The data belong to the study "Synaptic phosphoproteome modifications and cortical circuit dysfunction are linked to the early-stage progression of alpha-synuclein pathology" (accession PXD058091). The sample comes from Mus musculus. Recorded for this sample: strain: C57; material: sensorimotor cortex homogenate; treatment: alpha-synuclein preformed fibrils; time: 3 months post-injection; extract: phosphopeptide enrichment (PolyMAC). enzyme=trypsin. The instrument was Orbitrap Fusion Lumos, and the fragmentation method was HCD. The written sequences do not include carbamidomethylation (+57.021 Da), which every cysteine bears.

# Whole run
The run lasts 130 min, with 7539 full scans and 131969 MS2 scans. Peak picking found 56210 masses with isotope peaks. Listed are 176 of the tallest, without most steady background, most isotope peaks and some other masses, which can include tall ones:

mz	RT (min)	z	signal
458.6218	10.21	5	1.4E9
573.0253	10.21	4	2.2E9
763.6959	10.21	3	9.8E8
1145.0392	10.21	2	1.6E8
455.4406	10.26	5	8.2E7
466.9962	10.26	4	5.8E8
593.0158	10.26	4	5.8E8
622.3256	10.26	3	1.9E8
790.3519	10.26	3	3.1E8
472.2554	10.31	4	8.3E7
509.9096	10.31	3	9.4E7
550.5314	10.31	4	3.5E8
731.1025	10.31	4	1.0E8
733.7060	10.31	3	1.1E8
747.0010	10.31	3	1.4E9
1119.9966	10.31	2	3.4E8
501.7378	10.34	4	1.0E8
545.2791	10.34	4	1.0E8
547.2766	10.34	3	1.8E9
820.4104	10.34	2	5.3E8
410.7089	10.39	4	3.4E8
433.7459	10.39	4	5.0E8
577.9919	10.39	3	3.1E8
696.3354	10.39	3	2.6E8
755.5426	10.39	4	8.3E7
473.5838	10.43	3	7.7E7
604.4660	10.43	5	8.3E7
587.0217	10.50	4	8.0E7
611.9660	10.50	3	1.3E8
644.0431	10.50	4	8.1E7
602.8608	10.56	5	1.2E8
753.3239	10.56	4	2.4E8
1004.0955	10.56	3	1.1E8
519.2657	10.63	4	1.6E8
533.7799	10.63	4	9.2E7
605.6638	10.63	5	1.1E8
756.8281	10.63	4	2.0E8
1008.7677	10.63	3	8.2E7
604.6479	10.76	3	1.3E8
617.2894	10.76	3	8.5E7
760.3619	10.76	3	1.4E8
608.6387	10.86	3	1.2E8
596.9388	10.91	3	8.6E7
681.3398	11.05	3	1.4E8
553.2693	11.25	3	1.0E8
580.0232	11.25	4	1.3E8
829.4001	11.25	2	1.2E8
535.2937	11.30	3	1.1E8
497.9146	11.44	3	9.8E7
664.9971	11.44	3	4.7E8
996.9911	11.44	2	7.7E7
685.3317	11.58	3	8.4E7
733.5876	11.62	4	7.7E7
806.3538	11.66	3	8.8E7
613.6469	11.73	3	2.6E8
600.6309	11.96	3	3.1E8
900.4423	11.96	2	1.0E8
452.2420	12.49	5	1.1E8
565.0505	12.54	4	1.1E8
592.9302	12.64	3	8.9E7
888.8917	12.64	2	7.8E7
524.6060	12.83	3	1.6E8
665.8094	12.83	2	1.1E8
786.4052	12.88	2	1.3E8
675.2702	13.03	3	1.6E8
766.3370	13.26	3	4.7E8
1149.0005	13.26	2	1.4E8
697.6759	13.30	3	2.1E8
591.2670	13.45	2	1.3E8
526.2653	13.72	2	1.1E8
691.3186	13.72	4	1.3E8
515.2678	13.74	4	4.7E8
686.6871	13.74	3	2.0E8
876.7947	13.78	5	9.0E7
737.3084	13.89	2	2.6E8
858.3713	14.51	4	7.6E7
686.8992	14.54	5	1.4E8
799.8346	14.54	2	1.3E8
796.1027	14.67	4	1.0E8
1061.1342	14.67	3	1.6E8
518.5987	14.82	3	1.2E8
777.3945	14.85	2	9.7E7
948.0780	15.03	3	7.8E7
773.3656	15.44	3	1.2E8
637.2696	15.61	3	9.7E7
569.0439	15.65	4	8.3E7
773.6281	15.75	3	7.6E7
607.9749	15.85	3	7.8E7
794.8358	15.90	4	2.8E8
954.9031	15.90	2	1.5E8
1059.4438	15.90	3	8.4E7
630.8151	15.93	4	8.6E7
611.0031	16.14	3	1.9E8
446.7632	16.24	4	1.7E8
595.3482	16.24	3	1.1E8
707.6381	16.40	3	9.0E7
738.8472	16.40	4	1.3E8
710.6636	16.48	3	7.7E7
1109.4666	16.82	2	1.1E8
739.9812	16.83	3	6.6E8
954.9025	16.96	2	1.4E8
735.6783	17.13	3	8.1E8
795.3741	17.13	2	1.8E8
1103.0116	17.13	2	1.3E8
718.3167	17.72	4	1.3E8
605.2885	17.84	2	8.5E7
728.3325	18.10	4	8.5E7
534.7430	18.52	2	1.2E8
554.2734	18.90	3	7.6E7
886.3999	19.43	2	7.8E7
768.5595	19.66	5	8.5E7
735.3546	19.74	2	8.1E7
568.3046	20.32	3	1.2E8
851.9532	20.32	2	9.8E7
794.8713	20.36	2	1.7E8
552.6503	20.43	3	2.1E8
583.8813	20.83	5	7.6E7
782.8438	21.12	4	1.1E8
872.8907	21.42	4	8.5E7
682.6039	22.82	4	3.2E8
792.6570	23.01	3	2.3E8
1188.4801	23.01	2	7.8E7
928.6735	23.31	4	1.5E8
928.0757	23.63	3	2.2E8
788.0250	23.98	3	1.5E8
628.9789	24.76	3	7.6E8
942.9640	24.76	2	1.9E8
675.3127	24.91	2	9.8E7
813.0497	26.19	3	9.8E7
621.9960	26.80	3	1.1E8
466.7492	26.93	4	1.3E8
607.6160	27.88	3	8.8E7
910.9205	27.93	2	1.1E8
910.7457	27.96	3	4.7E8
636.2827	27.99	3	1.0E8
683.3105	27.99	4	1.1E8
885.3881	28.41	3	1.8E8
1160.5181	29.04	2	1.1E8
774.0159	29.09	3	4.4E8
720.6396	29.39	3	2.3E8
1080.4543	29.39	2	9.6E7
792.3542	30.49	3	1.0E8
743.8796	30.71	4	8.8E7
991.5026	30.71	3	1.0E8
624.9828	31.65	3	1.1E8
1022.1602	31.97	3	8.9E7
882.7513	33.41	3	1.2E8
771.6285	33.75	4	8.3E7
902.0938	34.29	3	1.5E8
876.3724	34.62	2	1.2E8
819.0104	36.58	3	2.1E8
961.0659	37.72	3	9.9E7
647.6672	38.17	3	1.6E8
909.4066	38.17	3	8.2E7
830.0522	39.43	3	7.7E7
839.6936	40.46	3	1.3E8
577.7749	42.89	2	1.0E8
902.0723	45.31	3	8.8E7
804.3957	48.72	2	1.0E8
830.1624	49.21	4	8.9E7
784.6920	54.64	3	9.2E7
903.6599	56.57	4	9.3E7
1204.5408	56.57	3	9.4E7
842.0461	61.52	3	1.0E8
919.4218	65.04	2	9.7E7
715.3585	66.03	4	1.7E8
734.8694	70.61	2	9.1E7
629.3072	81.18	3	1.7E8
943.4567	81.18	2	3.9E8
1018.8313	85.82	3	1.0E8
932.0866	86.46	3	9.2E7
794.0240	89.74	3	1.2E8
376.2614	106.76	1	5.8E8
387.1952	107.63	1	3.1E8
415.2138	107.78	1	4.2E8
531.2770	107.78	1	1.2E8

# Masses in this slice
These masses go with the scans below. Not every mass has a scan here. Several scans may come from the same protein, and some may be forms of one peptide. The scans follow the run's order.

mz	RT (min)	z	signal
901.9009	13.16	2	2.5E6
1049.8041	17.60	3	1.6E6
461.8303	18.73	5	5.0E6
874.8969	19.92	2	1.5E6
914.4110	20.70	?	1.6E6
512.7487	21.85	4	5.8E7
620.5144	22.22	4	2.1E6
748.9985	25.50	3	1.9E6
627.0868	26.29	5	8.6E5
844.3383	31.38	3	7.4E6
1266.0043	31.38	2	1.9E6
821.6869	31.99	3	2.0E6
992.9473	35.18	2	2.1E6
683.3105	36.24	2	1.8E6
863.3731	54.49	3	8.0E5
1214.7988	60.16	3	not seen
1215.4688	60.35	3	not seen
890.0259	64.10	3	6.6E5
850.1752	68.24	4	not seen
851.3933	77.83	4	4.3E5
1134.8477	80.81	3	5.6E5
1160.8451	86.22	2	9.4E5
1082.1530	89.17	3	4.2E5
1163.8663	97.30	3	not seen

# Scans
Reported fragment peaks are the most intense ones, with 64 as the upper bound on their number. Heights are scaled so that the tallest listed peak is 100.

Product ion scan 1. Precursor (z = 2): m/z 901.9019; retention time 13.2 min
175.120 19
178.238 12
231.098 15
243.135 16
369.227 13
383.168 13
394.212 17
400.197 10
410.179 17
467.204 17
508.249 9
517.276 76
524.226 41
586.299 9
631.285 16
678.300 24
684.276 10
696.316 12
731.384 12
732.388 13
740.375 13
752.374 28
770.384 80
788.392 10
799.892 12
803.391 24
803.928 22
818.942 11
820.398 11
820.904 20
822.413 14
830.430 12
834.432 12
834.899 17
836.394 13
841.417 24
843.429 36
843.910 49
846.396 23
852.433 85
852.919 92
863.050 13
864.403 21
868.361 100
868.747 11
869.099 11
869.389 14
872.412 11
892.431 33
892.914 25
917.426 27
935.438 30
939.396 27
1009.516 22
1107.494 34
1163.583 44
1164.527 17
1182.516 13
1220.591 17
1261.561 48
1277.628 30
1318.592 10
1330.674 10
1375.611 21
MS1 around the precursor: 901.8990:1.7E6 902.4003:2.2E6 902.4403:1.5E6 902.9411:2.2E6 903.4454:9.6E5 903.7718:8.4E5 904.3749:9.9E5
Peak labels: y1 +R 175.120 | y5 517.276 | y6 +S(+79.97) 684.276 | y8 +PS 868.361 | y9 +A 939.396 | y11 +PA 1107.494 | y12 +G 1164.527 | y13 +P 1261.561 | y13²⁺ 631.285 | y14 +G 1318.592 | y15 +G 1375.611 | b11 696.316 | b13 +PA 864.403 | b14 +A 935.438 | y6-H3PO4 586.299 | y8-H3PO4 770.384 | y9-H3PO4 841.417 | y11-H3PO4 1009.516 | y13-H3PO4 1163.583 | y14-H3PO4 1220.591 | y15-H3PO4 1277.628 | b7-H2O 410.179 | b8-H2O 467.204 | b9-H2O 524.226 | b11-H2O 678.300 | b13-H2O 846.396 | b14-H2O 917.426 | precursor-H3PO4²⁺ 852.919 | int(PGPAA) 394.212
ID: AGGGGGAGGPGPAAPSS(+79.97)PSSAR (good, 90%)
Protein: ubiquitinyl hydrolase 1 (Usp31, E9Q6Y8)

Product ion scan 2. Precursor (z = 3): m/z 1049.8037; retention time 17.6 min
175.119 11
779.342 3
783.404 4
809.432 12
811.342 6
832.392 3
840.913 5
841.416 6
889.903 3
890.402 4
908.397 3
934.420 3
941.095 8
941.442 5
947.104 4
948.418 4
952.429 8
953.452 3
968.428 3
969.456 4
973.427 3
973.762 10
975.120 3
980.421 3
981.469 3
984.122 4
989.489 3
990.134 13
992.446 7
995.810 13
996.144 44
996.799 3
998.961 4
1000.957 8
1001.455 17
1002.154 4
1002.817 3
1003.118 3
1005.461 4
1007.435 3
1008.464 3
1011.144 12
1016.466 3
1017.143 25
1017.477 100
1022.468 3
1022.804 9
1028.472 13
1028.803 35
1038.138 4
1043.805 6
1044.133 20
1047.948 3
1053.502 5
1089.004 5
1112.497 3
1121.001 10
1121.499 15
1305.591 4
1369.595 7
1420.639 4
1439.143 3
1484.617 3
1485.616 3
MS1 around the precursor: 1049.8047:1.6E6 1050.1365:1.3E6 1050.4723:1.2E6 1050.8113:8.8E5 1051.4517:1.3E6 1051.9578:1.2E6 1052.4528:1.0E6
Peak labels: y1 +R 175.119 | y9 1053.502 | y13 1369.595 | y14 +D 1484.617 | y15²⁺ +H 811.342 | y17²⁺ +GH 908.397 | y19²⁺ +GS 980.421 | y22²⁺ +PAL 1121.001 | y28³⁺ 973.427 | b16²⁺ 832.392 | b17²⁺ +D 889.903 | b21²⁺ 1047.948 | y9-CH4SO 989.489 | y13-CH4SO 1305.591 | y15-CH4SO²⁺ 779.342 | y19-CH4SO²⁺ 948.418 | y22-CH4SO²⁺ 1089.004 | y22-NH3²⁺ 1112.497 | b8-H3PO4 809.432 | b16-H3PO4²⁺ 783.404 | b17-H3PO4²⁺ 840.913 | b20-H3PO4²⁺ 941.442 | b21-H3PO4²⁺ 998.961 | b28-H2O²⁺ 1420.639 | precursor-H3PO4³⁺ 1017.143 | precursor-CH4SO³⁺ 1028.472 | precursor-H2O³⁺ 1043.805 | precursor-NH3³⁺ 1044.133 | b17-H3PO4²⁺+i 841.416 | b17²⁺+i 890.402 | precursor-CH4SO³⁺+i 1028.803 | y22²⁺+i 1121.499 | y14+i 1485.616
ID: KTPEGRAS(+79.97)PALGSGHHDGSGDSLEM(+15.99)SSLDR (tentative, 60%); or KT(+79.97)PEGRASPALGSGHHDGSGDSLEM(+15.99)SSLDR (speculative, 30%)
Same sequence; the site is what is uncertain.
Protein: Mitochondrial import receptor subunit TOM70 (Tomm70, Q9CZW5)

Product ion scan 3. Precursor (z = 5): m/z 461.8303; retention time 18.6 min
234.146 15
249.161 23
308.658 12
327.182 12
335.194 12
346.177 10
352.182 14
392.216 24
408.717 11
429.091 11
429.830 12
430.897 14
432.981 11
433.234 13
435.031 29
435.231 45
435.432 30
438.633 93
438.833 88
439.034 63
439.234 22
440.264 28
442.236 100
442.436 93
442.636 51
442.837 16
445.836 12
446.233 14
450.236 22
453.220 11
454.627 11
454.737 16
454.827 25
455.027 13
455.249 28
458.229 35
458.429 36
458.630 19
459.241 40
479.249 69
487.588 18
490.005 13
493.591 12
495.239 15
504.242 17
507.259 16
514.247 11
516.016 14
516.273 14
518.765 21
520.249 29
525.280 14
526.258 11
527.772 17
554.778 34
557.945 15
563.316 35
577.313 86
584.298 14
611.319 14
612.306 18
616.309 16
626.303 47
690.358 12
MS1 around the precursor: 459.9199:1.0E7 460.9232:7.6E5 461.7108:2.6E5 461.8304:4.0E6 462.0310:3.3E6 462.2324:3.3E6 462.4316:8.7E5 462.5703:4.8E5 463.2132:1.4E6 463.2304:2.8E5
Peak labels: y2 +SK 234.146 | y3 +T 335.194 | y4 +G 392.216 | y5 +S 479.249 | y6 +H 616.309 | y6²⁺ 308.658 | y8²⁺ +SL 408.717 | y9²⁺ +T 459.241 | y10²⁺ +H 527.772 | y10³⁺ 352.182 | b8²⁺ 504.242 | b10²⁺ +PF 626.303 | y9-H2O²⁺ 450.236 | y10-H2O²⁺ 518.765 | b3-H3PO4 327.182 | b4-H3PO4 440.264 | b8-H3PO4²⁺ 455.249 | b8-H2O²⁺ 495.239 | b10-H3PO4²⁺ 577.313 | precursor-H3PO4⁵⁺ 442.236 | precursor-H2O⁵⁺ 458.229 | precursor-NH3⁵⁺ 458.429 | int(TPF) 346.177 | int(HTSL) 439.234 | precursor-H3PO4⁵⁺+i 442.436 | precursor-H3PO4⁵⁺+2i 442.636 | precursor-H3PO4⁵⁺+3i 442.837 | precursor-NH3⁵⁺+i 458.630
ID: TRS(+79.97)LPDRTPFHTSLHSGTSK (tentative, 50%); or T(+79.97)RSLPDRTPFHTSLHSGTSK (tentative, 45%)
Same sequence; the site is what is uncertain.
Protein: Dematin (Dmtn, Q9WV69)

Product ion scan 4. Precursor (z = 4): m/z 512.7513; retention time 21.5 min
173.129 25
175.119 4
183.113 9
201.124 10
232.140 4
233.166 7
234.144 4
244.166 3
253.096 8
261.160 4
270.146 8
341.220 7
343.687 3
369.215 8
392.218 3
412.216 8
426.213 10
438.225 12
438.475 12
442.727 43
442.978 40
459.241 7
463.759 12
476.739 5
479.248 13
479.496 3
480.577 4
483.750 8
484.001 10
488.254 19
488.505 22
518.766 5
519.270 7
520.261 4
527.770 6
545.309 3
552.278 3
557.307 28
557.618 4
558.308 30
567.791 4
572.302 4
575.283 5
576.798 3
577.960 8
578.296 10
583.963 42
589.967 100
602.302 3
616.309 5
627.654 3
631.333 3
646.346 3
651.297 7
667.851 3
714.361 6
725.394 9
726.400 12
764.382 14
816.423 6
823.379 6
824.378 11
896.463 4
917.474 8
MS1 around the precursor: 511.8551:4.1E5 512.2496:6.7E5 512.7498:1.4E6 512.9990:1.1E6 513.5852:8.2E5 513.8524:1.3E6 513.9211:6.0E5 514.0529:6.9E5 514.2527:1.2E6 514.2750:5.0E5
Peak labels: y2 +SK 234.144 | y4 +GT 392.218 | y5 +S 479.248 | y6 +H 616.309 | y8 +SL 816.423 | y9 +T 917.474 | y9²⁺ 459.241 | y10²⁺ +H 527.770 | b2 +SL 201.124 | y10-H2O²⁺ 518.766 | b2-H2O 183.113 | b5-NH3 552.278 | b8-H3PO4 896.463 | b10-H3PO4²⁺ 567.791 | b11-H2O²⁺ 651.297 | b12-H3PO4²⁺ 667.851 | a2 173.129 | precursor-H3PO4⁴⁺ 488.254 | precursor-H3PO4⁴⁺+i 488.505
ID: SLPDRT(+79.97)PFHTSLHSGTSK (fair, 80%); or S(+79.97)LPDRTPFHTSLHSGTSK (speculative, 10%)
Same sequence; the site is what is uncertain.
Protein: Dematin (Dmtn, Q9WV69)

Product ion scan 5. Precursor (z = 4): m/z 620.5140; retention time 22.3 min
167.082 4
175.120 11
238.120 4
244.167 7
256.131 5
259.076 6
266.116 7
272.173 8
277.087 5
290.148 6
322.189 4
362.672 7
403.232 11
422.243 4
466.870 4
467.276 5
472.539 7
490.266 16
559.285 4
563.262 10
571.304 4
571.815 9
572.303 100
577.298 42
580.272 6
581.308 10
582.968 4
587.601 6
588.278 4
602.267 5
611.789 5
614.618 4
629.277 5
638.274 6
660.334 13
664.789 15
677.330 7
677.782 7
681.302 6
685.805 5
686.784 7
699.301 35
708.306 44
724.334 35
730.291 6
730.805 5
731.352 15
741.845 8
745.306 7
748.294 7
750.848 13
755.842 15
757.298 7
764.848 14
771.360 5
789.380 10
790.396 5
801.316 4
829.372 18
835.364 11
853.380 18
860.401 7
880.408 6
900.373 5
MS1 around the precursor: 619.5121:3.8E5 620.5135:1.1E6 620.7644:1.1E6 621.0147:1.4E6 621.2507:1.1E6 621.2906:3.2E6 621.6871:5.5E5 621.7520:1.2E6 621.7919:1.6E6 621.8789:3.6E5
Peak labels: y1 +R 175.120 | y2 +D 290.148 | y3 +L 403.232 | y4 +S 490.266 | y5 +S 577.298 | y6 +M(+15.99) 724.334 | y6²⁺ 362.672 | y7 +E 853.380 | b16²⁺ 757.298 | y5-H2O 559.285 | y6-CH4SO 660.334 | y7-CH4SO 789.380 | y7-H2O 835.364 | b3-H3PO4 238.120 | b5-H3PO4 422.243 | b15-H3PO4²⁺ 664.789 | b16-H3PO4²⁺ 708.306 | b16-H2O²⁺ 748.294 | b17-H3PO4²⁺ 764.848 | b18-H3PO4²⁺ 829.372
ID: AS(+79.97)PALGSGHHDGSGDSLEM(+15.99)SSLDR (tentative, 55%); or ASPALGSGHHDGS(+79.97)GDSLEM(+15.99)SSLDR (speculative, 20%); or ASPALGS(+79.97)GHHDGSGDSLEM(+15.99)SSLDR (speculative, 15%)
Same sequence; the site is what is uncertain.
Protein: Mitochondrial import receptor subunit TOM70 (Tomm70, Q9CZW5)

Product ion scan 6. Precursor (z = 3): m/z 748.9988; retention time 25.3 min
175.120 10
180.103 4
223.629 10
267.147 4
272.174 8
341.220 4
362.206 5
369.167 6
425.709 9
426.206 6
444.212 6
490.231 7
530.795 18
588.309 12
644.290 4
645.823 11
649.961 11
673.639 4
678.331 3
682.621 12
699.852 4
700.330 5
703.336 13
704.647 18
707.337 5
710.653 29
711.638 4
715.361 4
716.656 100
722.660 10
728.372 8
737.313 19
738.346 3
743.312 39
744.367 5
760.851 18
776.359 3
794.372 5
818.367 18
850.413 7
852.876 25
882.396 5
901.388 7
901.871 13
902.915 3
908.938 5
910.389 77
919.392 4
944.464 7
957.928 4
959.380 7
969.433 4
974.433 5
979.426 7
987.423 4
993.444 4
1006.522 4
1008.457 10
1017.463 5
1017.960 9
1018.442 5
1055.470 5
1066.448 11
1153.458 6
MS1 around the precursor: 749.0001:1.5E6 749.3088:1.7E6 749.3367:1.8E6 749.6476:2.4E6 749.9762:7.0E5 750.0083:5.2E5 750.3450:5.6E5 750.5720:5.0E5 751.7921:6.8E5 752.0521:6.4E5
Peak labels: y3 +SQK 362.206 | y10 1153.458 | y19²⁺ 1066.448 | b8 850.413 | b8²⁺ 425.709 | y6-H3PO4 707.337 | y7-H3PO4 794.372 | y10-H3PO4 1055.470 | y19-H3PO4²⁺ 1017.463 | y19-H3PO4²⁺+i 1017.960
ID: IPDSTHAQLESSSSS(+79.97)FESQK (fair, 65%); or IPDSTHAQLESSSS(+79.97)SFESQK (speculative, 10%); or anything else (speculative, 25%)
Same sequence; the site is what is uncertain.
Protein: Regulating synaptic membrane exocytosis protein 2 (Rims2, Q9EQZ7), if the peptide is right

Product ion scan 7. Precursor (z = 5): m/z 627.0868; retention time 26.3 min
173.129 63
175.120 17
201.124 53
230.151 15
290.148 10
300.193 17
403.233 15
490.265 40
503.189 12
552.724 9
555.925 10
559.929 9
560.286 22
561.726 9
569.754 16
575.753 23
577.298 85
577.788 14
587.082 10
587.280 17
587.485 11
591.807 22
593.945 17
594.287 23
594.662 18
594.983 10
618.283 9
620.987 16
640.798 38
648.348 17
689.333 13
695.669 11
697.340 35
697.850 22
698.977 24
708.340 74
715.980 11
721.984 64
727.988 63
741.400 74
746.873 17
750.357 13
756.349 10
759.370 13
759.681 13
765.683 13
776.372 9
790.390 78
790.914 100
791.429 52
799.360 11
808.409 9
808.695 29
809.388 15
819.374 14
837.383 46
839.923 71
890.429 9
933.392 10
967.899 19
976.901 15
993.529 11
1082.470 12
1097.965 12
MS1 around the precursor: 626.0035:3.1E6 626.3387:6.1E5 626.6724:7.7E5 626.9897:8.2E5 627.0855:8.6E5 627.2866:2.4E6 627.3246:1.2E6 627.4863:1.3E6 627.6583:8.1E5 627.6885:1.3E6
Peak labels: y1 +R 175.120 | y2 +D 290.148 | y3 +L 403.233 | y4 +S 490.265 | y5 +S 577.298 | y6 +M 708.340 | y7 +E 837.383 | b2 +KT 230.151 | b21³⁺ 698.977 | b22³⁺ +S 727.988 | b23³⁺ +L 765.683 | b24³⁺ +E 808.695 | y7-H2O 819.374 | b22-H2O²⁺ 1082.470
ID: KTPEGRAS(+79.97)PALGSGHHDGSGDSLEMSSLDR (fair, 75%); or anything else (speculative, 25%)
Protein: Mitochondrial import receptor subunit TOM70 (Tomm70, Q9CZW5), if the peptide is right

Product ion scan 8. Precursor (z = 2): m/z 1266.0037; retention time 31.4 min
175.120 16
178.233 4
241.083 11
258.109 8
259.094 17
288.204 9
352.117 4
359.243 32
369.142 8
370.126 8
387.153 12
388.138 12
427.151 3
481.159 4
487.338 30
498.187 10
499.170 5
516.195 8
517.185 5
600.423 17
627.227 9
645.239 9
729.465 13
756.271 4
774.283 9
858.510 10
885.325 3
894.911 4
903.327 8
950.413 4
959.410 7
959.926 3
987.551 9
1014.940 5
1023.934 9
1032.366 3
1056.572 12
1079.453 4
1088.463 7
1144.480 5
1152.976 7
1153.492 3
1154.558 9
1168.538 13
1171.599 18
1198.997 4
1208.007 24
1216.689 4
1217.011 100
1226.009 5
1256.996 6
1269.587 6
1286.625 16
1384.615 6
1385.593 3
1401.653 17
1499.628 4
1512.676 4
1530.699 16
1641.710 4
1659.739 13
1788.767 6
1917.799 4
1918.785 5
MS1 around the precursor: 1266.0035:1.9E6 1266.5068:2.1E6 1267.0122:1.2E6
Peak labels: y1 +R 175.120 | y2 +I 288.204 | y3 +A 359.243 | y4 +K 487.338 | y5 +I 600.423 | y6 +E 729.465 | y7 +E 858.510 | y8 +E 987.551 | y9 +S(+79.97) 1154.558 | y10 +D 1269.587 | y11 +D 1384.615 | y12 +D 1499.628 | b3 +GAE 258.109 | b4 +E 387.153 | b5 +E 516.195 | b6 +E 645.239 | b7 +E 774.283 | b8 +E 903.327 | b9 +E 1032.366 | y9-H3PO4 1056.572 | y10-H3PO4 1171.599 | y11-H3PO4 1286.625 | y12-H3PO4 1401.653 | y13-H3PO4 1530.699 | y14-H3PO4 1659.739 | y16-H3PO4²⁺ 959.410 | y17-H3PO4²⁺ 1023.934 | y18-H3PO4²⁺ 1088.463 | y19-H3PO4²⁺ 1152.976 | b4-H2O 369.142 | b5-H2O 498.187 | b6-H2O 627.227 | b7-H2O 756.271 | precursor-H3PO4²⁺ 1217.011 | precursor-H2O²⁺ 1256.996 | int(EE-H2O) 241.083 | int(EE) 259.094 | int(EEE-H2O) 370.126 | int(EEE) 388.138
ID: GAEEEEEEEDDDS(+79.97)EEEIKAIR (firm, 99%)
Protein: Dematin (Dmtn, Q9WV69)

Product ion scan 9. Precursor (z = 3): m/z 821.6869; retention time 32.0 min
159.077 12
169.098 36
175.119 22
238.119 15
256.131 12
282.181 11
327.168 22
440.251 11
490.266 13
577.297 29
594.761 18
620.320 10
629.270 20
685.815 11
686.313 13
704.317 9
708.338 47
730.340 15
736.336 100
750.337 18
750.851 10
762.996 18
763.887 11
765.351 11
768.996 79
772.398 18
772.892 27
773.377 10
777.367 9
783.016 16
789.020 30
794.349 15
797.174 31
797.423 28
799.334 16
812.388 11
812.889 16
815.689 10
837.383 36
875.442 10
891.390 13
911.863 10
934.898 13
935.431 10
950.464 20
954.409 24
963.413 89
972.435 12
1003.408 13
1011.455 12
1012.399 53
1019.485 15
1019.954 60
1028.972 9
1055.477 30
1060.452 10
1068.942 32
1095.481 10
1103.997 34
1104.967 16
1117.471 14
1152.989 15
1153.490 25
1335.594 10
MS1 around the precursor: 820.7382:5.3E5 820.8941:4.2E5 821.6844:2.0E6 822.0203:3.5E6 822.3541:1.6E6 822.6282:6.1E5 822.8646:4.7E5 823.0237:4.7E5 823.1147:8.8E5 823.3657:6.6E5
Peak labels: y1 +R 175.119 | y4 +SLD 490.266 | y5 +S 577.297 | y6 +M 708.338 | y7 +E 837.383 | y8 +L 950.464 | y9 +S(+79.97) 1117.471 | y16²⁺ 911.863 | y19²⁺ +GSG 1012.399 | y20²⁺ +L 1068.942 | y22²⁺ +PA 1152.989 | y22³⁺ 768.996 | b2 +AS 159.077 | b3 +P 256.131 | b4 +A 327.168 | b5 +L 440.251 | y9-H3PO4 1019.485 | y13-H3PO4 1335.594 | y15-H3PO4²⁺ 794.349 | y17-H3PO4²⁺ 891.390 | y18-H3PO4²⁺ 934.898 | y19-H3PO4²⁺ 963.413 | y20-H3PO4²⁺ 1019.954 | y21-H3PO4²⁺ 1055.477 | y22-H3PO4²⁺ 1103.997 | b3-H2O 238.119 | precursor-H3PO4³⁺ 789.020 | precursor-H2O³⁺ 815.689 | int(PA) 169.098 | int(PAL) 282.181 | y22²⁺+i 1153.490
ID: ASPALGSGHHDGSGDS(+79.97)LEMSSLDR (firm, 98%)
Protein: Mitochondrial import receptor subunit TOM70 (Tomm70, Q9CZW5)

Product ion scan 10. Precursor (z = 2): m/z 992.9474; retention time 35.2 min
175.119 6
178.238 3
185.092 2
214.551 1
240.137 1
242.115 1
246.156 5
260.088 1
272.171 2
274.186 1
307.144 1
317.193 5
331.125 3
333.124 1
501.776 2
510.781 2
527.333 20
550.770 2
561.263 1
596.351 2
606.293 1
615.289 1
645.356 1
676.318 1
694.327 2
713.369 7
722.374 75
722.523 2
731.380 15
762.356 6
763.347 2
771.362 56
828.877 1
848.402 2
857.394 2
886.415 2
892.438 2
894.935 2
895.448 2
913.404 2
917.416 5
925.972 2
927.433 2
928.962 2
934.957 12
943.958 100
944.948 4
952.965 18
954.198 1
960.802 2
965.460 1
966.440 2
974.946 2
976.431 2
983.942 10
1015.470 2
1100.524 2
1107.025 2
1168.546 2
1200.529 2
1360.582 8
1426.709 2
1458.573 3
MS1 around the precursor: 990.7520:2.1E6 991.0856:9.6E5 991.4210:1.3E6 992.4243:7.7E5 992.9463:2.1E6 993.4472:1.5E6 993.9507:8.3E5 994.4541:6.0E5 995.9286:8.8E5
Peak labels: y1 +R 175.119 | y2 +A 246.156 | y3 +A 317.193 | y5 +PL 527.333 | y6 +S(+79.97) 694.327 | y9 +SYR 1100.524 | y9²⁺ 550.770 | y10²⁺ +E 615.289 | y14²⁺ 771.362 | y15²⁺ +D 828.877 | y16²⁺ +G 857.394 | b2 +(+42.01)-AA 185.092 | b14 1458.573 | y6-H3PO4 596.351 | y6-H2O 676.318 | y9-H3PO4²⁺ 501.776 | y10-H2O²⁺ 606.293 | y14-H3PO4²⁺ 722.374 | y14-H2O²⁺ 762.356 | b14-H3PO4 1360.582 | precursor-H3PO4²⁺ 943.958 | precursor-H2O²⁺ 983.942 | int(PGS) 242.115 | int(SGD) 260.088 | int(ASGD) 331.125
ID: (+42.01)-AASGDPGSAESYRS(+79.97)PLAAR (firm, 98%)
Protein: Adenylosuccinate lyase (Adsl, P54822)

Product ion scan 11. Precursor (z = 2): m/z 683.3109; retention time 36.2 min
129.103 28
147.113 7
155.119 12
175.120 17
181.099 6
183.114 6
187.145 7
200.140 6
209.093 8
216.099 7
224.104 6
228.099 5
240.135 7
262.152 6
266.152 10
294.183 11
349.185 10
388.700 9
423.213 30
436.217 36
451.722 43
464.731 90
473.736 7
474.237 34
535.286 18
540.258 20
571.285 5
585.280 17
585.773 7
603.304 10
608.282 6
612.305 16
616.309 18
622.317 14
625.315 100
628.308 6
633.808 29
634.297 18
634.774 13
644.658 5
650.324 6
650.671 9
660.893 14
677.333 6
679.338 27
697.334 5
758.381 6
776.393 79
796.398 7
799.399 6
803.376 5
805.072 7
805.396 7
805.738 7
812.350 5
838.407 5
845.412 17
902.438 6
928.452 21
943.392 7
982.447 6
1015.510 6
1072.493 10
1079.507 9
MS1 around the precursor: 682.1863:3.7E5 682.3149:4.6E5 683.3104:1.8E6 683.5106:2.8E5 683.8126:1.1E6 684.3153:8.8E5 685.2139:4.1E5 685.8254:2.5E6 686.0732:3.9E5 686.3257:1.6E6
Peak labels: y1 +R 175.120 | y2 +S 262.152 | y3 +S 349.185 | y4 +S 436.217 | y5 +V 535.286 | y6 +S 622.317 | y7 +G 679.338 | y8 +P 776.393 | y8²⁺ 388.700 | y9 +S(+79.97) 943.392 | b2 +(-17.03)-QP 209.093 | y8-H2O 758.381 | y9-H3PO4 845.412 | y9-H3PO4²⁺ 423.213 | y10-H3PO4²⁺ 473.736 | a2 181.099 | a3 294.183
ID: (-17.03)-QPLTS(+79.97)PGSVSSSR (firm, 99%)
Protein: Dematin (Dmtn, Q9WV69)

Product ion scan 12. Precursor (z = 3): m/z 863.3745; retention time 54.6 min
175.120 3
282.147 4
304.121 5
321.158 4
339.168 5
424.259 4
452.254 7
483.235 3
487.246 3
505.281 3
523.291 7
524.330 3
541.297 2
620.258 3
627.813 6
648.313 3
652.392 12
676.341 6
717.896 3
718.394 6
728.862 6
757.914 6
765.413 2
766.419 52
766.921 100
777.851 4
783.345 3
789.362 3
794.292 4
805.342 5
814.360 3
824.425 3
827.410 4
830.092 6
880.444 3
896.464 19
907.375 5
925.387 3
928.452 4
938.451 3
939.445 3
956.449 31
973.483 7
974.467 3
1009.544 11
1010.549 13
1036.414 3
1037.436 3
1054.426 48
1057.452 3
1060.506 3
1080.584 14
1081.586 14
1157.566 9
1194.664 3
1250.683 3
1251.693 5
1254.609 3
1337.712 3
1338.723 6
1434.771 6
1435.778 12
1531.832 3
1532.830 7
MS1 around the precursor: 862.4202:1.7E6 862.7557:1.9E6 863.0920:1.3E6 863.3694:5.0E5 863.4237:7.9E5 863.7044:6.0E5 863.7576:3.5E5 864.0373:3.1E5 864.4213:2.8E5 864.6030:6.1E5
Peak labels: y1 +R 175.120 | y5 648.313 | y8 +PEV 973.483 | y8²⁺ 487.246 | y9 +S 1060.506 | y10 +P 1157.566 | y11 +P 1254.609 | y11²⁺ 627.813 | y12²⁺ +P 676.341 | y8-NH3 956.449
ID: ECSLS(+79.97)PKSTS(+79.97)PPPSPEVWAESR (speculative, 35%); or ECS(+79.97)LSPKSTS(+79.97)PPPSPEVWAESR (speculative, 25%); or ECS(+79.97)LS(+79.97)PKSTSPPPSPEVWAESR (speculative, 10%); or anything else (speculative, 30%)
Same sequence; the site is what is uncertain.
Protein: Dematin (Dmtn, Q9WV69), if the peptide is right

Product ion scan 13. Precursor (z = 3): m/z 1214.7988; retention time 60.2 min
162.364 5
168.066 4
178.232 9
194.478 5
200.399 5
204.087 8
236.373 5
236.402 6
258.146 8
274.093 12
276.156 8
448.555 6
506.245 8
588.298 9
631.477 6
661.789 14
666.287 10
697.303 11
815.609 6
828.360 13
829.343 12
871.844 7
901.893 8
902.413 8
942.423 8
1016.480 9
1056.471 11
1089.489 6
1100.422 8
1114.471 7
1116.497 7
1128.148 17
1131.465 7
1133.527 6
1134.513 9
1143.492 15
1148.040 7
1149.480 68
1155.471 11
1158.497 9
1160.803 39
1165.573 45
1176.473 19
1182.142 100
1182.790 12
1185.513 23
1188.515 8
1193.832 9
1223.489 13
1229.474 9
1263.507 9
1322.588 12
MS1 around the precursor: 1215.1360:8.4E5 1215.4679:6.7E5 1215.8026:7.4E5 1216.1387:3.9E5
Peak labels: y2 +EK 276.156 | y4 +TE 506.245 | y5 +C 666.287 | y6 +Y 829.343 | y7 +L 942.423 | y8 +N 1056.471 | y9 +E 1185.513 | y10 +H 1322.588 | y10²⁺ 661.789 | y11²⁺ +A 697.303 | y13²⁺ +FD 828.360 | y14²⁺ +F 901.893 | b9 1100.422 | b10 +E 1229.474 | y2-H2O 258.146 | b10-H3PO4 1131.465 | b11-H3PO4 1188.515 | precursor-H3PO4³⁺ 1182.142
ID: M(+15.99)QS(+79.97)IARDSDEGS(+79.97)EEEFFDAHENLYCTEEK (fair, 65%); or M(+15.99)QSIARDS(+79.97)DEGS(+79.97)EEEFFDAHENLYCTEEK (speculative, 25%); or M(+15.99)QS(+79.97)IARDS(+79.97)DEGSEEEFFDAHENLYCTEEK (speculative, 5%)
Same sequence; the site is what is uncertain.
Protein: Membrane-associated phosphatidylinositol transfer protein 2 (Pitpnm2, Q6ZPQ6)

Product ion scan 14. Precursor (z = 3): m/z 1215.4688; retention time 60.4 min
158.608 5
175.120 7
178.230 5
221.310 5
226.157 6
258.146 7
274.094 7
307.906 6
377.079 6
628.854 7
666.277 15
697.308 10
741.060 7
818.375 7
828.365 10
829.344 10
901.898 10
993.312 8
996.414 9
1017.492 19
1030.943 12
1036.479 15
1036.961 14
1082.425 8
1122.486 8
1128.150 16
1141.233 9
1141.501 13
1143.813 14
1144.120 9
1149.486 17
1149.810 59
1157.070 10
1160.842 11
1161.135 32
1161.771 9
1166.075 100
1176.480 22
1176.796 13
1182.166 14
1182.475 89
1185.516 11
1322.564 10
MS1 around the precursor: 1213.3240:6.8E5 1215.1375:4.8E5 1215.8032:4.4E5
Peak labels: y5 666.277 | y6 +Y 829.344 | y9 +ENL 1185.516 | y10 +H 1322.564 | y11²⁺ +A 697.308 | y13²⁺ +FD 828.365 | y14²⁺ +F 901.898 | y16²⁺ +EE 1030.943 | b7 818.375 | y2-H2O 258.146
ID: M(+15.99)QSIARDS(+79.97)DEGS(+79.97)EEEFFDAHENLYCTEEK at M+2 (tentative, 40%); or M(+15.99)QS(+79.97)IARDS(+79.97)DEGSEEEFFDAHENLYCTEEK at M+2 (speculative, 30%); or M(+15.99)QS(+79.97)IARDSDEGS(+79.97)EEEFFDAHENLYCTEEK at M+2 (speculative, 20%)
Same sequence; the site is what is uncertain.
Protein: Membrane-associated phosphatidylinositol transfer protein 2 (Pitpnm2, Q6ZPQ6)

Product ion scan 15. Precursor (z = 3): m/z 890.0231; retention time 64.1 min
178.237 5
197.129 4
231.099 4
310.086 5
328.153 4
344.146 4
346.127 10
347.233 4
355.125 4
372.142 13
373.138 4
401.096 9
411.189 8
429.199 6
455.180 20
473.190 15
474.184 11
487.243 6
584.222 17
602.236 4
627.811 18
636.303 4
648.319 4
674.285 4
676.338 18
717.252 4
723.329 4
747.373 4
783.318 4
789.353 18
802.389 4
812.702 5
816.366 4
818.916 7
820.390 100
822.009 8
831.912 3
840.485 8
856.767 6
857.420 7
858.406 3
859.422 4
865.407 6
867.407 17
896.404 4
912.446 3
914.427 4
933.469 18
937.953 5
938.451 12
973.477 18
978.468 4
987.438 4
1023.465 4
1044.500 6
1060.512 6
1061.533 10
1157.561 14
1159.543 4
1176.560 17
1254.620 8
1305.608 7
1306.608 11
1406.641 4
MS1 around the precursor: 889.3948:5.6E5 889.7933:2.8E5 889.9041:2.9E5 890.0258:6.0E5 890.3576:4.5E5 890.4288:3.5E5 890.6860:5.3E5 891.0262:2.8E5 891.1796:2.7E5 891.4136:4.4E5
Peak labels: y5 648.319 | y6 +V 747.373 | y8 +PE 973.477 | y8²⁺ 487.243 | y9 +S 1060.512 | y10 +P 1157.561 | y11 +P 1254.620 | y11²⁺ 627.811 | y12²⁺ +P 676.338 | y7-H2O 858.406
ID: ECS(+79.97)LS(+79.97)PKSTS(+79.97)PPPSPEVWAESR (speculative, 35%); or ECSLS(+79.97)PKS(+79.97)TS(+79.97)PPPSPEVWAESR (speculative, 15%); or ECSLS(+79.97)PKST(+79.97)S(+79.97)PPPSPEVWAESR (speculative, 10%); or ECS(+79.97)LS(+79.97)PKS(+79.97)TSPPPSPEVWAESR (speculative, 5%); or anything else (speculative, 35%)
Same sequence; the site is what is uncertain.
Protein: Dematin (Dmtn, Q9WV69), if the peptide is right

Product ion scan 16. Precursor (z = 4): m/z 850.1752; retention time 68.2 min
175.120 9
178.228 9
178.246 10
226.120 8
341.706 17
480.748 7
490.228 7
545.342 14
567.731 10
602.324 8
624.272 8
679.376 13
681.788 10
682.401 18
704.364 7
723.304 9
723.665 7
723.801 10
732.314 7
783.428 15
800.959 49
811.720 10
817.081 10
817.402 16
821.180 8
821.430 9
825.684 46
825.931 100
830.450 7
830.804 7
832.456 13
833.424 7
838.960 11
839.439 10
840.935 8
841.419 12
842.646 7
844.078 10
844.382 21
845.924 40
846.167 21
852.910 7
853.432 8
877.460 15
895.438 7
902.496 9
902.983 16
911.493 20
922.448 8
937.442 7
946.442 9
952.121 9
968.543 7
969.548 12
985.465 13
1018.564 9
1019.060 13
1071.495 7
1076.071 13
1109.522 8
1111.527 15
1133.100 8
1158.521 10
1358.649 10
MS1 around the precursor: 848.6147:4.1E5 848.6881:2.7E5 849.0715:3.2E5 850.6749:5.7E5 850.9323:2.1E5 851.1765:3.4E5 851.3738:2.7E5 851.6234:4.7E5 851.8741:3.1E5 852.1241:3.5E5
Peak labels: y1 +R 175.120 | y5 545.342 | y6 +H 682.401 | y6²⁺ 341.706 | y9 +SSL 969.548 | y14²⁺ 783.428 | y16²⁺ +QQ 911.493 | y18²⁺ +TI 1018.564 | y18³⁺ 679.376 | y19²⁺ +D 1076.071 | b9²⁺ 567.731 | b10²⁺ +L 624.272 | b11²⁺ +D 681.788 | b12²⁺ +T 732.314 | b18³⁺ 723.665 | b19²⁺ +F 1158.521 | b23²⁺ 1358.649 | y15-NH3²⁺ 838.960 | y16-H2O²⁺ 902.496 | y16-NH3²⁺ 902.983 | b12-H2O²⁺ 723.304 | b12-NH3²⁺ 723.801 | b14-NH3²⁺ 844.382 | precursor-H3PO4⁴⁺ 825.684 | precursor-NH3⁴⁺ 845.924 | precursor-H3PO4⁴⁺+i 825.931 | precursor-NH3⁴⁺+i 846.167 | y18²⁺+i 1019.060
ID: KRSDSSTY(+79.97)ELDTIQQHQAFLSSLHASVLR (fair, 75%); or anything else (speculative, 25%)
Protein: Membrane-associated phosphatidylinositol transfer protein 2 (Pitpnm2, Q6ZPQ6), if the peptide is right

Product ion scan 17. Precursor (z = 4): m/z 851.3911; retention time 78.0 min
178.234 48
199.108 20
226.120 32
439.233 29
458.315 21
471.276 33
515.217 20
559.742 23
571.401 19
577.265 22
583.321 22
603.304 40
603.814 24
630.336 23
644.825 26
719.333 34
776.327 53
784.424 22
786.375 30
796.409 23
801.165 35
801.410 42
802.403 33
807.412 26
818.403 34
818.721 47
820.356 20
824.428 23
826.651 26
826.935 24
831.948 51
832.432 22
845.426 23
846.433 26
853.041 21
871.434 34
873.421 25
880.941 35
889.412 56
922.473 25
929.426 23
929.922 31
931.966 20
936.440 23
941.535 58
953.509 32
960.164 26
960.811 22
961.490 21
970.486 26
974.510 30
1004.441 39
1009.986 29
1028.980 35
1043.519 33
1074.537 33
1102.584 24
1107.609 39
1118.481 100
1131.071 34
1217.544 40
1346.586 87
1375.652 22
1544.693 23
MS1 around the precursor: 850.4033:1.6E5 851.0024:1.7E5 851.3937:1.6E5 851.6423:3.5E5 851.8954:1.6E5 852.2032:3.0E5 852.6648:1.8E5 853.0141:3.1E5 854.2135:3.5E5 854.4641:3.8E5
Peak labels: y4 458.315 | y5 +L 571.401 | y9 941.535 | y9²⁺ 471.276 | y11²⁺ +PS(+79.97) 603.304 | y17²⁺ 929.426 | b7 776.327 | b8 +I 889.412 | b9 +N(+0.98) 1004.441 | b11 +GG 1118.481 | b11²⁺ 559.742 | b12 +V 1217.544 | b13 +E 1346.586 | b15 +PT 1544.693 | y11-H3PO4 1107.609 | y12-H2O²⁺ 644.825 | y13-H2O 1375.652 | precursor-H3PO4⁴⁺ 826.651 | y17²⁺+i 929.922
ID: RDTSSNDIN(+0.98)GGVEPTPS(+79.97)TVSTPS(+79.97)PSADLLGLR at M+1 (good, 85%); or anything else (speculative, 15%)
Protein: AP-2 complex subunit alpha-1 (Ap2a1, P17426)

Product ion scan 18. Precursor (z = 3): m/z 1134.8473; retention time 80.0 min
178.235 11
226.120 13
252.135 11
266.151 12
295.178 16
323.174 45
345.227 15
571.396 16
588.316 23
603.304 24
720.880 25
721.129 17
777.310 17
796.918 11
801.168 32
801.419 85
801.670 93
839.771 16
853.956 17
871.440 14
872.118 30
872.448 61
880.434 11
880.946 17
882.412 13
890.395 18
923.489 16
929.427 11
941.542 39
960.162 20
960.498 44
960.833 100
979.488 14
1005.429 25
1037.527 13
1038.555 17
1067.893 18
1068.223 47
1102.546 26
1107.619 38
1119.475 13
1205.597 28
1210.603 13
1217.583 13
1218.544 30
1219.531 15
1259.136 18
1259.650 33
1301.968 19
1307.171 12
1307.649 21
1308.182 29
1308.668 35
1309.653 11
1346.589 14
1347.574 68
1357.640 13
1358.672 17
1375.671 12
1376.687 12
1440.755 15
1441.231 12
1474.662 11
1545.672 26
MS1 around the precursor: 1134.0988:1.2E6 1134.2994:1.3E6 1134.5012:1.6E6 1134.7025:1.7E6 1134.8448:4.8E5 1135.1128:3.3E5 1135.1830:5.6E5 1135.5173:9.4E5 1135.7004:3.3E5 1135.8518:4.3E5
Peak labels: y3 +GLR 345.227 | y5 +LL 571.396 | y9 941.542 | y11 +PS(+79.97) 1205.597 | y11²⁺ 603.304 | y17²⁺ 929.427 | b7 777.310 | b8 +I 890.395 | b13 1346.589 | y11-H3PO4 1107.619 | y13-H2O 1375.671 | y17-H3PO4²⁺ 880.434 | y19-H3PO4²⁺ 979.488
ID: RDTSSN(+0.98)DINGGVEPTPST(+79.97)VSTPS(+79.97)PSADLLGLR at M+1 (good, 90%)
Protein: AP-2 complex subunit alpha-1 (Ap2a1, P17426)

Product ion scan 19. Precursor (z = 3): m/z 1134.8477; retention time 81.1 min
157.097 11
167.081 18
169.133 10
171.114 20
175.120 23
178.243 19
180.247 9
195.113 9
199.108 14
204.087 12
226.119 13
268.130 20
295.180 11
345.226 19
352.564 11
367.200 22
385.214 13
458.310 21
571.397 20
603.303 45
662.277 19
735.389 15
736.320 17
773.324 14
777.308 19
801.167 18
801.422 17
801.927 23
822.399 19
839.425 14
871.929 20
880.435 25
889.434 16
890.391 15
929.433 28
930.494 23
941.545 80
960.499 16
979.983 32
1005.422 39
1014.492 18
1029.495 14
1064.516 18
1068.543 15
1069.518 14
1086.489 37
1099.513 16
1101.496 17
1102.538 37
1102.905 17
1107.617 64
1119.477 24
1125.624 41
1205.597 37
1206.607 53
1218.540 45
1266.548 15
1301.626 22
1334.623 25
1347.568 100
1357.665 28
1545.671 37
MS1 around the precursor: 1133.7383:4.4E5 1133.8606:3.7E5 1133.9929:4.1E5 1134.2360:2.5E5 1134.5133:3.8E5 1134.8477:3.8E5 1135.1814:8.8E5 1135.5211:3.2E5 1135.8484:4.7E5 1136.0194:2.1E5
Peak labels: y1 +R 175.120 | y3 +GL 345.226 | y4 +L 458.310 | y5 +L 571.397 | y9 941.545 | y11 +PS(+79.97) 1205.597 | y11²⁺ 603.303 | y17²⁺ 929.433 | y11-H3PO4 1107.617 | y17-H3PO4²⁺ 880.435 | y11+i 1206.607
ID: RDTSSNDINGGVEPTPSTVST(+79.97)PS(+79.97)PSADLLGLR at M+2 (speculative, 15%); or RDT(+79.97)SSNDIN(+0.98)GGVEPTPSTVSTPS(+79.97)PSADLLGLR at M+1 (speculative, 15%); or RDTSSNDINGGVEPTPSTVS(+79.97)TPS(+79.97)PSADLLGLR at M+2 (speculative, 5%); or anything else (fair, 65%)
Protein: AP-2 complex subunit alpha-1 (Ap2a1, P17426), if the peptide is right

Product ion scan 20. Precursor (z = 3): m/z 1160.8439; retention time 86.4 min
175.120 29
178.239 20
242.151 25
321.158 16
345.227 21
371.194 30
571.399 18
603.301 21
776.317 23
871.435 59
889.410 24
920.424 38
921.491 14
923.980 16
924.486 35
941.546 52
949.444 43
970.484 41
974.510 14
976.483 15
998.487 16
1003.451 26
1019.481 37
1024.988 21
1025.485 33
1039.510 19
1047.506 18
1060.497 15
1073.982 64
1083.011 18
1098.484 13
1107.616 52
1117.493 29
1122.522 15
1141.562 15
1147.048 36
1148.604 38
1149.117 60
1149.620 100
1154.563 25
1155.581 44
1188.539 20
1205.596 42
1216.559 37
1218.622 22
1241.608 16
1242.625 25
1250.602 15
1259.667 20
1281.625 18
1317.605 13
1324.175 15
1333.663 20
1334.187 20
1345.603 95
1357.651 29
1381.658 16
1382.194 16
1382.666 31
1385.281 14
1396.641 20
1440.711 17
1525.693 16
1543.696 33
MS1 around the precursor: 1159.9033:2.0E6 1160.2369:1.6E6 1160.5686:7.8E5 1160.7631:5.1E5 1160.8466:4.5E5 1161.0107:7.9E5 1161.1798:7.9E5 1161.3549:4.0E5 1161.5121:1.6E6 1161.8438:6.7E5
Peak labels: y1 +R 175.120 | y3 +GL 345.227 | y5 +LL 571.399 | y9 941.546 | y11 +PS(+79.97) 1205.596 | y11²⁺ 603.301 | b7 776.317 | b8 +I 889.410 | b9 +N 1003.451 | b11 +GG 1117.493 | b12 +V 1216.559 | b13 +E 1345.603 | b15 +PT 1543.696 | y11-H3PO4 1107.616 | y17-H3PO4²⁺ 920.424 | y19-H3PO4²⁺ 1019.481 | b15-H2O 1525.693 | a13 1317.605
ID: RDTSSNDINGGVEPTPSTVS(+79.97)T(+79.97)PS(+79.97)PSADLLGLR (tentative, 40%); or RDTSSNDINGGVEPTPS(+79.97)TVST(+79.97)PS(+79.97)PSADLLGLR (speculative, 15%); or RDTSSNDINGGVEPTPST(+79.97)VST(+79.97)PS(+79.97)PSADLLGLR (speculative, 15%); or RDTSSNDINGGVEPTPS(+79.97)TVS(+79.97)TPS(+79.97)PSADLLGLR (speculative, 10%); or anything else (speculative, 20%)
Same sequence; the site is what is uncertain.
Protein: AP-2 complex subunit alpha-1 (Ap2a1, P17426), if the peptide is right

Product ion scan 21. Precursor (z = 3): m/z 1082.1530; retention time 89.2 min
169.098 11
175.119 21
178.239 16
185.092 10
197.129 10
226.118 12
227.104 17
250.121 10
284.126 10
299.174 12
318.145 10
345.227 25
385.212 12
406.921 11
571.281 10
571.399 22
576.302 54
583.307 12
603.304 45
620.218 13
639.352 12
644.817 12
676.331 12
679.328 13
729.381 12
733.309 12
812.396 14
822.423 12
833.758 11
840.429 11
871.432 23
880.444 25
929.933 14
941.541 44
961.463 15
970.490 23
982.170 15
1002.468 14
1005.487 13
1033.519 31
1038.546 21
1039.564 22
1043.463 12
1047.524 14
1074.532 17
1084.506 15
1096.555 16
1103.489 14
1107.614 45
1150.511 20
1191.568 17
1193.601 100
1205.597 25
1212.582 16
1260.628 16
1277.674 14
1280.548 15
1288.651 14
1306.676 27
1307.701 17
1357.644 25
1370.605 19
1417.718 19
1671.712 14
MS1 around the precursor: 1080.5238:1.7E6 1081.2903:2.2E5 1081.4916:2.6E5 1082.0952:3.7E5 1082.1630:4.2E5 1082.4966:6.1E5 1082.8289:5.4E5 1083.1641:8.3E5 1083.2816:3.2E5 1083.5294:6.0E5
Peak labels: y1 +R 175.119 | y3 +GL 345.227 | y5 +LL 571.399 | y9 941.541 | y11 +PS(+79.97) 1205.597 | y11²⁺ 603.304 | y26²⁺ 1370.605 | b6 620.218 | b7 +I 733.309 | y11-H3PO4 1107.614 | y12-H3PO4 1288.651 | y12-H3PO4²⁺ 644.817 | y17-H3PO4²⁺ 880.444 | int(PSTV) 385.212 | int(PTPSTV) 583.307
ID: DTSSNDINGGVEPTPSTVST(+79.97)PS(+79.97)PSADLLGLR (tentative, 45%); or DTSSNDINGGVEPTPSTVS(+79.97)TPS(+79.97)PSADLLGLR (speculative, 15%); or DTSSNDINGGVEPTPST(+79.97)VSTPS(+79.97)PSADLLGLR (speculative, 10%); or DTSSNDINGGVEPTPS(+79.97)TVSTPS(+79.97)PSADLLGLR (speculative, 10%); or anything else (speculative, 20%)
Same sequence; the site is what is uncertain.
Protein: AP-2 complex subunit alpha-1 (Ap2a1, P17426)

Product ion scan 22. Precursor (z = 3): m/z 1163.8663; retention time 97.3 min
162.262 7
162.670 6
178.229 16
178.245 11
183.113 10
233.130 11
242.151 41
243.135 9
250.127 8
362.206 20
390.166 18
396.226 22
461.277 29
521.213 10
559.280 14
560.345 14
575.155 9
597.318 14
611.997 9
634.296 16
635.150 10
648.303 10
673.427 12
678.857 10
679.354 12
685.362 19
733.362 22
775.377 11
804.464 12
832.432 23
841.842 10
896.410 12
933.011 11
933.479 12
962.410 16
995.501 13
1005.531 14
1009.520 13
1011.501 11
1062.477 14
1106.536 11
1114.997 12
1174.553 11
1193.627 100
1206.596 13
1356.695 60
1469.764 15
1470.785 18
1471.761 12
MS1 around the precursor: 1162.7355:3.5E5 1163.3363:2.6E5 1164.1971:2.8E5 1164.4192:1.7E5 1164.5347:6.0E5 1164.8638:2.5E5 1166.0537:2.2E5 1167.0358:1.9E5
Peak labels: y3 +TNK 362.206 | y4 +V 461.277 | y5 +V 560.345 | y6 +L 673.427 | y7 +M 804.464 | y10 +PYE 1193.627 | y10²⁺ 597.318 | y11 +Y 1356.695 | y11²⁺ 678.857 | y12 +I 1469.764 | y16²⁺ 933.011 | b2 +LQ 242.151 | b5 +STE 559.280 | b7-H3PO4 775.377 | int(PYE) 390.166 | int(PGLQ) 396.226 | int(PYEM) 521.213 | int(PYEML) 634.296 | int(PYEMLV) 733.362 | y11²⁺+i 679.354
ID: LQSTEFS(+79.97)PSGSEAGS(+79.97)PGLQIYPYEMLVVTNK (tentative, 45%); or LQSTEFS(+79.97)PS(+79.97)GSEAGSPGLQIYPYEMLVVTNK (speculative, 10%); or LQSTEFS(+79.97)PSGS(+79.97)EAGSPGLQIYPYEMLVVTNK (speculative, 10%); or LQSTEFSPS(+79.97)GSEAGS(+79.97)PGLQIYPYEMLVVTNK (speculative, 5%); or anything else (speculative, 30%)
Same sequence; the site is what is uncertain.
Protein: a variant or close relative of Dematin (Dmtn, Q9WV69), if the peptide is right

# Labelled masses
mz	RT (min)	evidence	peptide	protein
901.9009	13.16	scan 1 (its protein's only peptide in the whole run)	AGGGGGAGGPGPAAPSS(+79.97)PSSAR	Usp31 (rests on one peptide)
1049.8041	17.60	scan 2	KTPEGRAS(+79.97)PALGSGHHDGSGDSLEM(+15.99)SSLDR (site uncertain)	Tomm70
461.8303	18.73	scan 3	TRS(+79.97)LPDRTPFHTSLHSGTSK (site uncertain)	Dmtn
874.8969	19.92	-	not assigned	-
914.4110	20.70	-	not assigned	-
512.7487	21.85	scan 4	SLPDRT(+79.97)PFHTSLHSGTSK (site uncertain)	Dmtn
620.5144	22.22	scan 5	AS(+79.97)PALGSGHHDGSGDSLEM(+15.99)SSLDR (site uncertain)	Tomm70
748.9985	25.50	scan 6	IPDSTHAQLESSSSS(+79.97)FESQK (uncertain)	Rims2, if the peptide is right
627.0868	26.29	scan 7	KTPEGRAS(+79.97)PALGSGHHDGSGDSLEMSSLDR (uncertain)	Tomm70, if the peptide is right
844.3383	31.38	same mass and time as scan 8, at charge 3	GAEEEEEEEDDDS(+79.97)EEEIKAIR	Dmtn
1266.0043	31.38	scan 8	GAEEEEEEEDDDS(+79.97)EEEIKAIR	Dmtn
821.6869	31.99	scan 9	ASPALGSGHHDGSGDS(+79.97)LEMSSLDR	Tomm70
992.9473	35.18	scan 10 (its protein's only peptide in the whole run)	(+42.01)-AASGDPGSAESYRS(+79.97)PLAAR	Adsl (rests on one peptide)
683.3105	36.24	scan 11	(-17.03)-QPLTS(+79.97)PGSVSSSR	Dmtn
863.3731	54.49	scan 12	ECSLS(+79.97)PKSTS(+79.97)PPPSPEVWAESR (only a guess)	Dmtn, if the peptide is right
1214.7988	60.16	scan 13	M(+15.99)QS(+79.97)IARDSDEGS(+79.97)EEEFFDAHENLYCTEEK (site uncertain)	Pitpnm2
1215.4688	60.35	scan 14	M(+15.99)QSIARDS(+79.97)DEGS(+79.97)EEEFFDAHENLYCTEEK at M+2 (site uncertain)	Pitpnm2
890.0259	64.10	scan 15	ECS(+79.97)LS(+79.97)PKSTS(+79.97)PPPSPEVWAESR (only a guess)	Dmtn, if the peptide is right
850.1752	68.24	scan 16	KRSDSSTY(+79.97)ELDTIQQHQAFLSSLHASVLR (uncertain)	Pitpnm2, if the peptide is right
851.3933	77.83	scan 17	RDTSSNDIN(+0.98)GGVEPTPS(+79.97)TVSTPS(+79.97)PSADLLGLR at M+1	Ap2a1
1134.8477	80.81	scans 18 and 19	RDTSSN(+0.98)DINGGVEPTPST(+79.97)VSTPS(+79.97)PSADLLGLR at M+1	Ap2a1
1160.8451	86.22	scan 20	RDTSSNDINGGVEPTPSTVS(+79.97)T(+79.97)PS(+79.97)PSADLLGLR (only a guess)	Ap2a1, if the peptide is right
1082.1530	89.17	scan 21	DTSSNDINGGVEPTPSTVST(+79.97)PS(+79.97)PSADLLGLR (site uncertain)	Ap2a1
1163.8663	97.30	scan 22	LQSTEFS(+79.97)PSGSEAGS(+79.97)PGLQIYPYEMLVVTNK (only a guess)	a variant or close relative of Dmtn, if the peptide is right

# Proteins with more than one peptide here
- Scans 2, 5 and 9: 2 peptides of Mitochondrial import receptor subunit TOM70 (Tomm70, Q9CZW5). These scans cover residues 87-116 of its 611 residues. Scan 7 may belong here too.
- Scans 3, 4, 8 and 11: 4 peptides of Dematin (Dmtn, Q9WV69). These scans cover residues 7-19, 214-234 and 267-286 of its 405 residues. Scans 12, 15 and 22 may belong here too.
- Scans 17, 18 and 21: 2 peptides of AP-2 complex subunit alpha-1 (Ap2a1, P17426). These scans cover residues 633-664 of its 977 residues. Scans 19 and 20 may belong here too.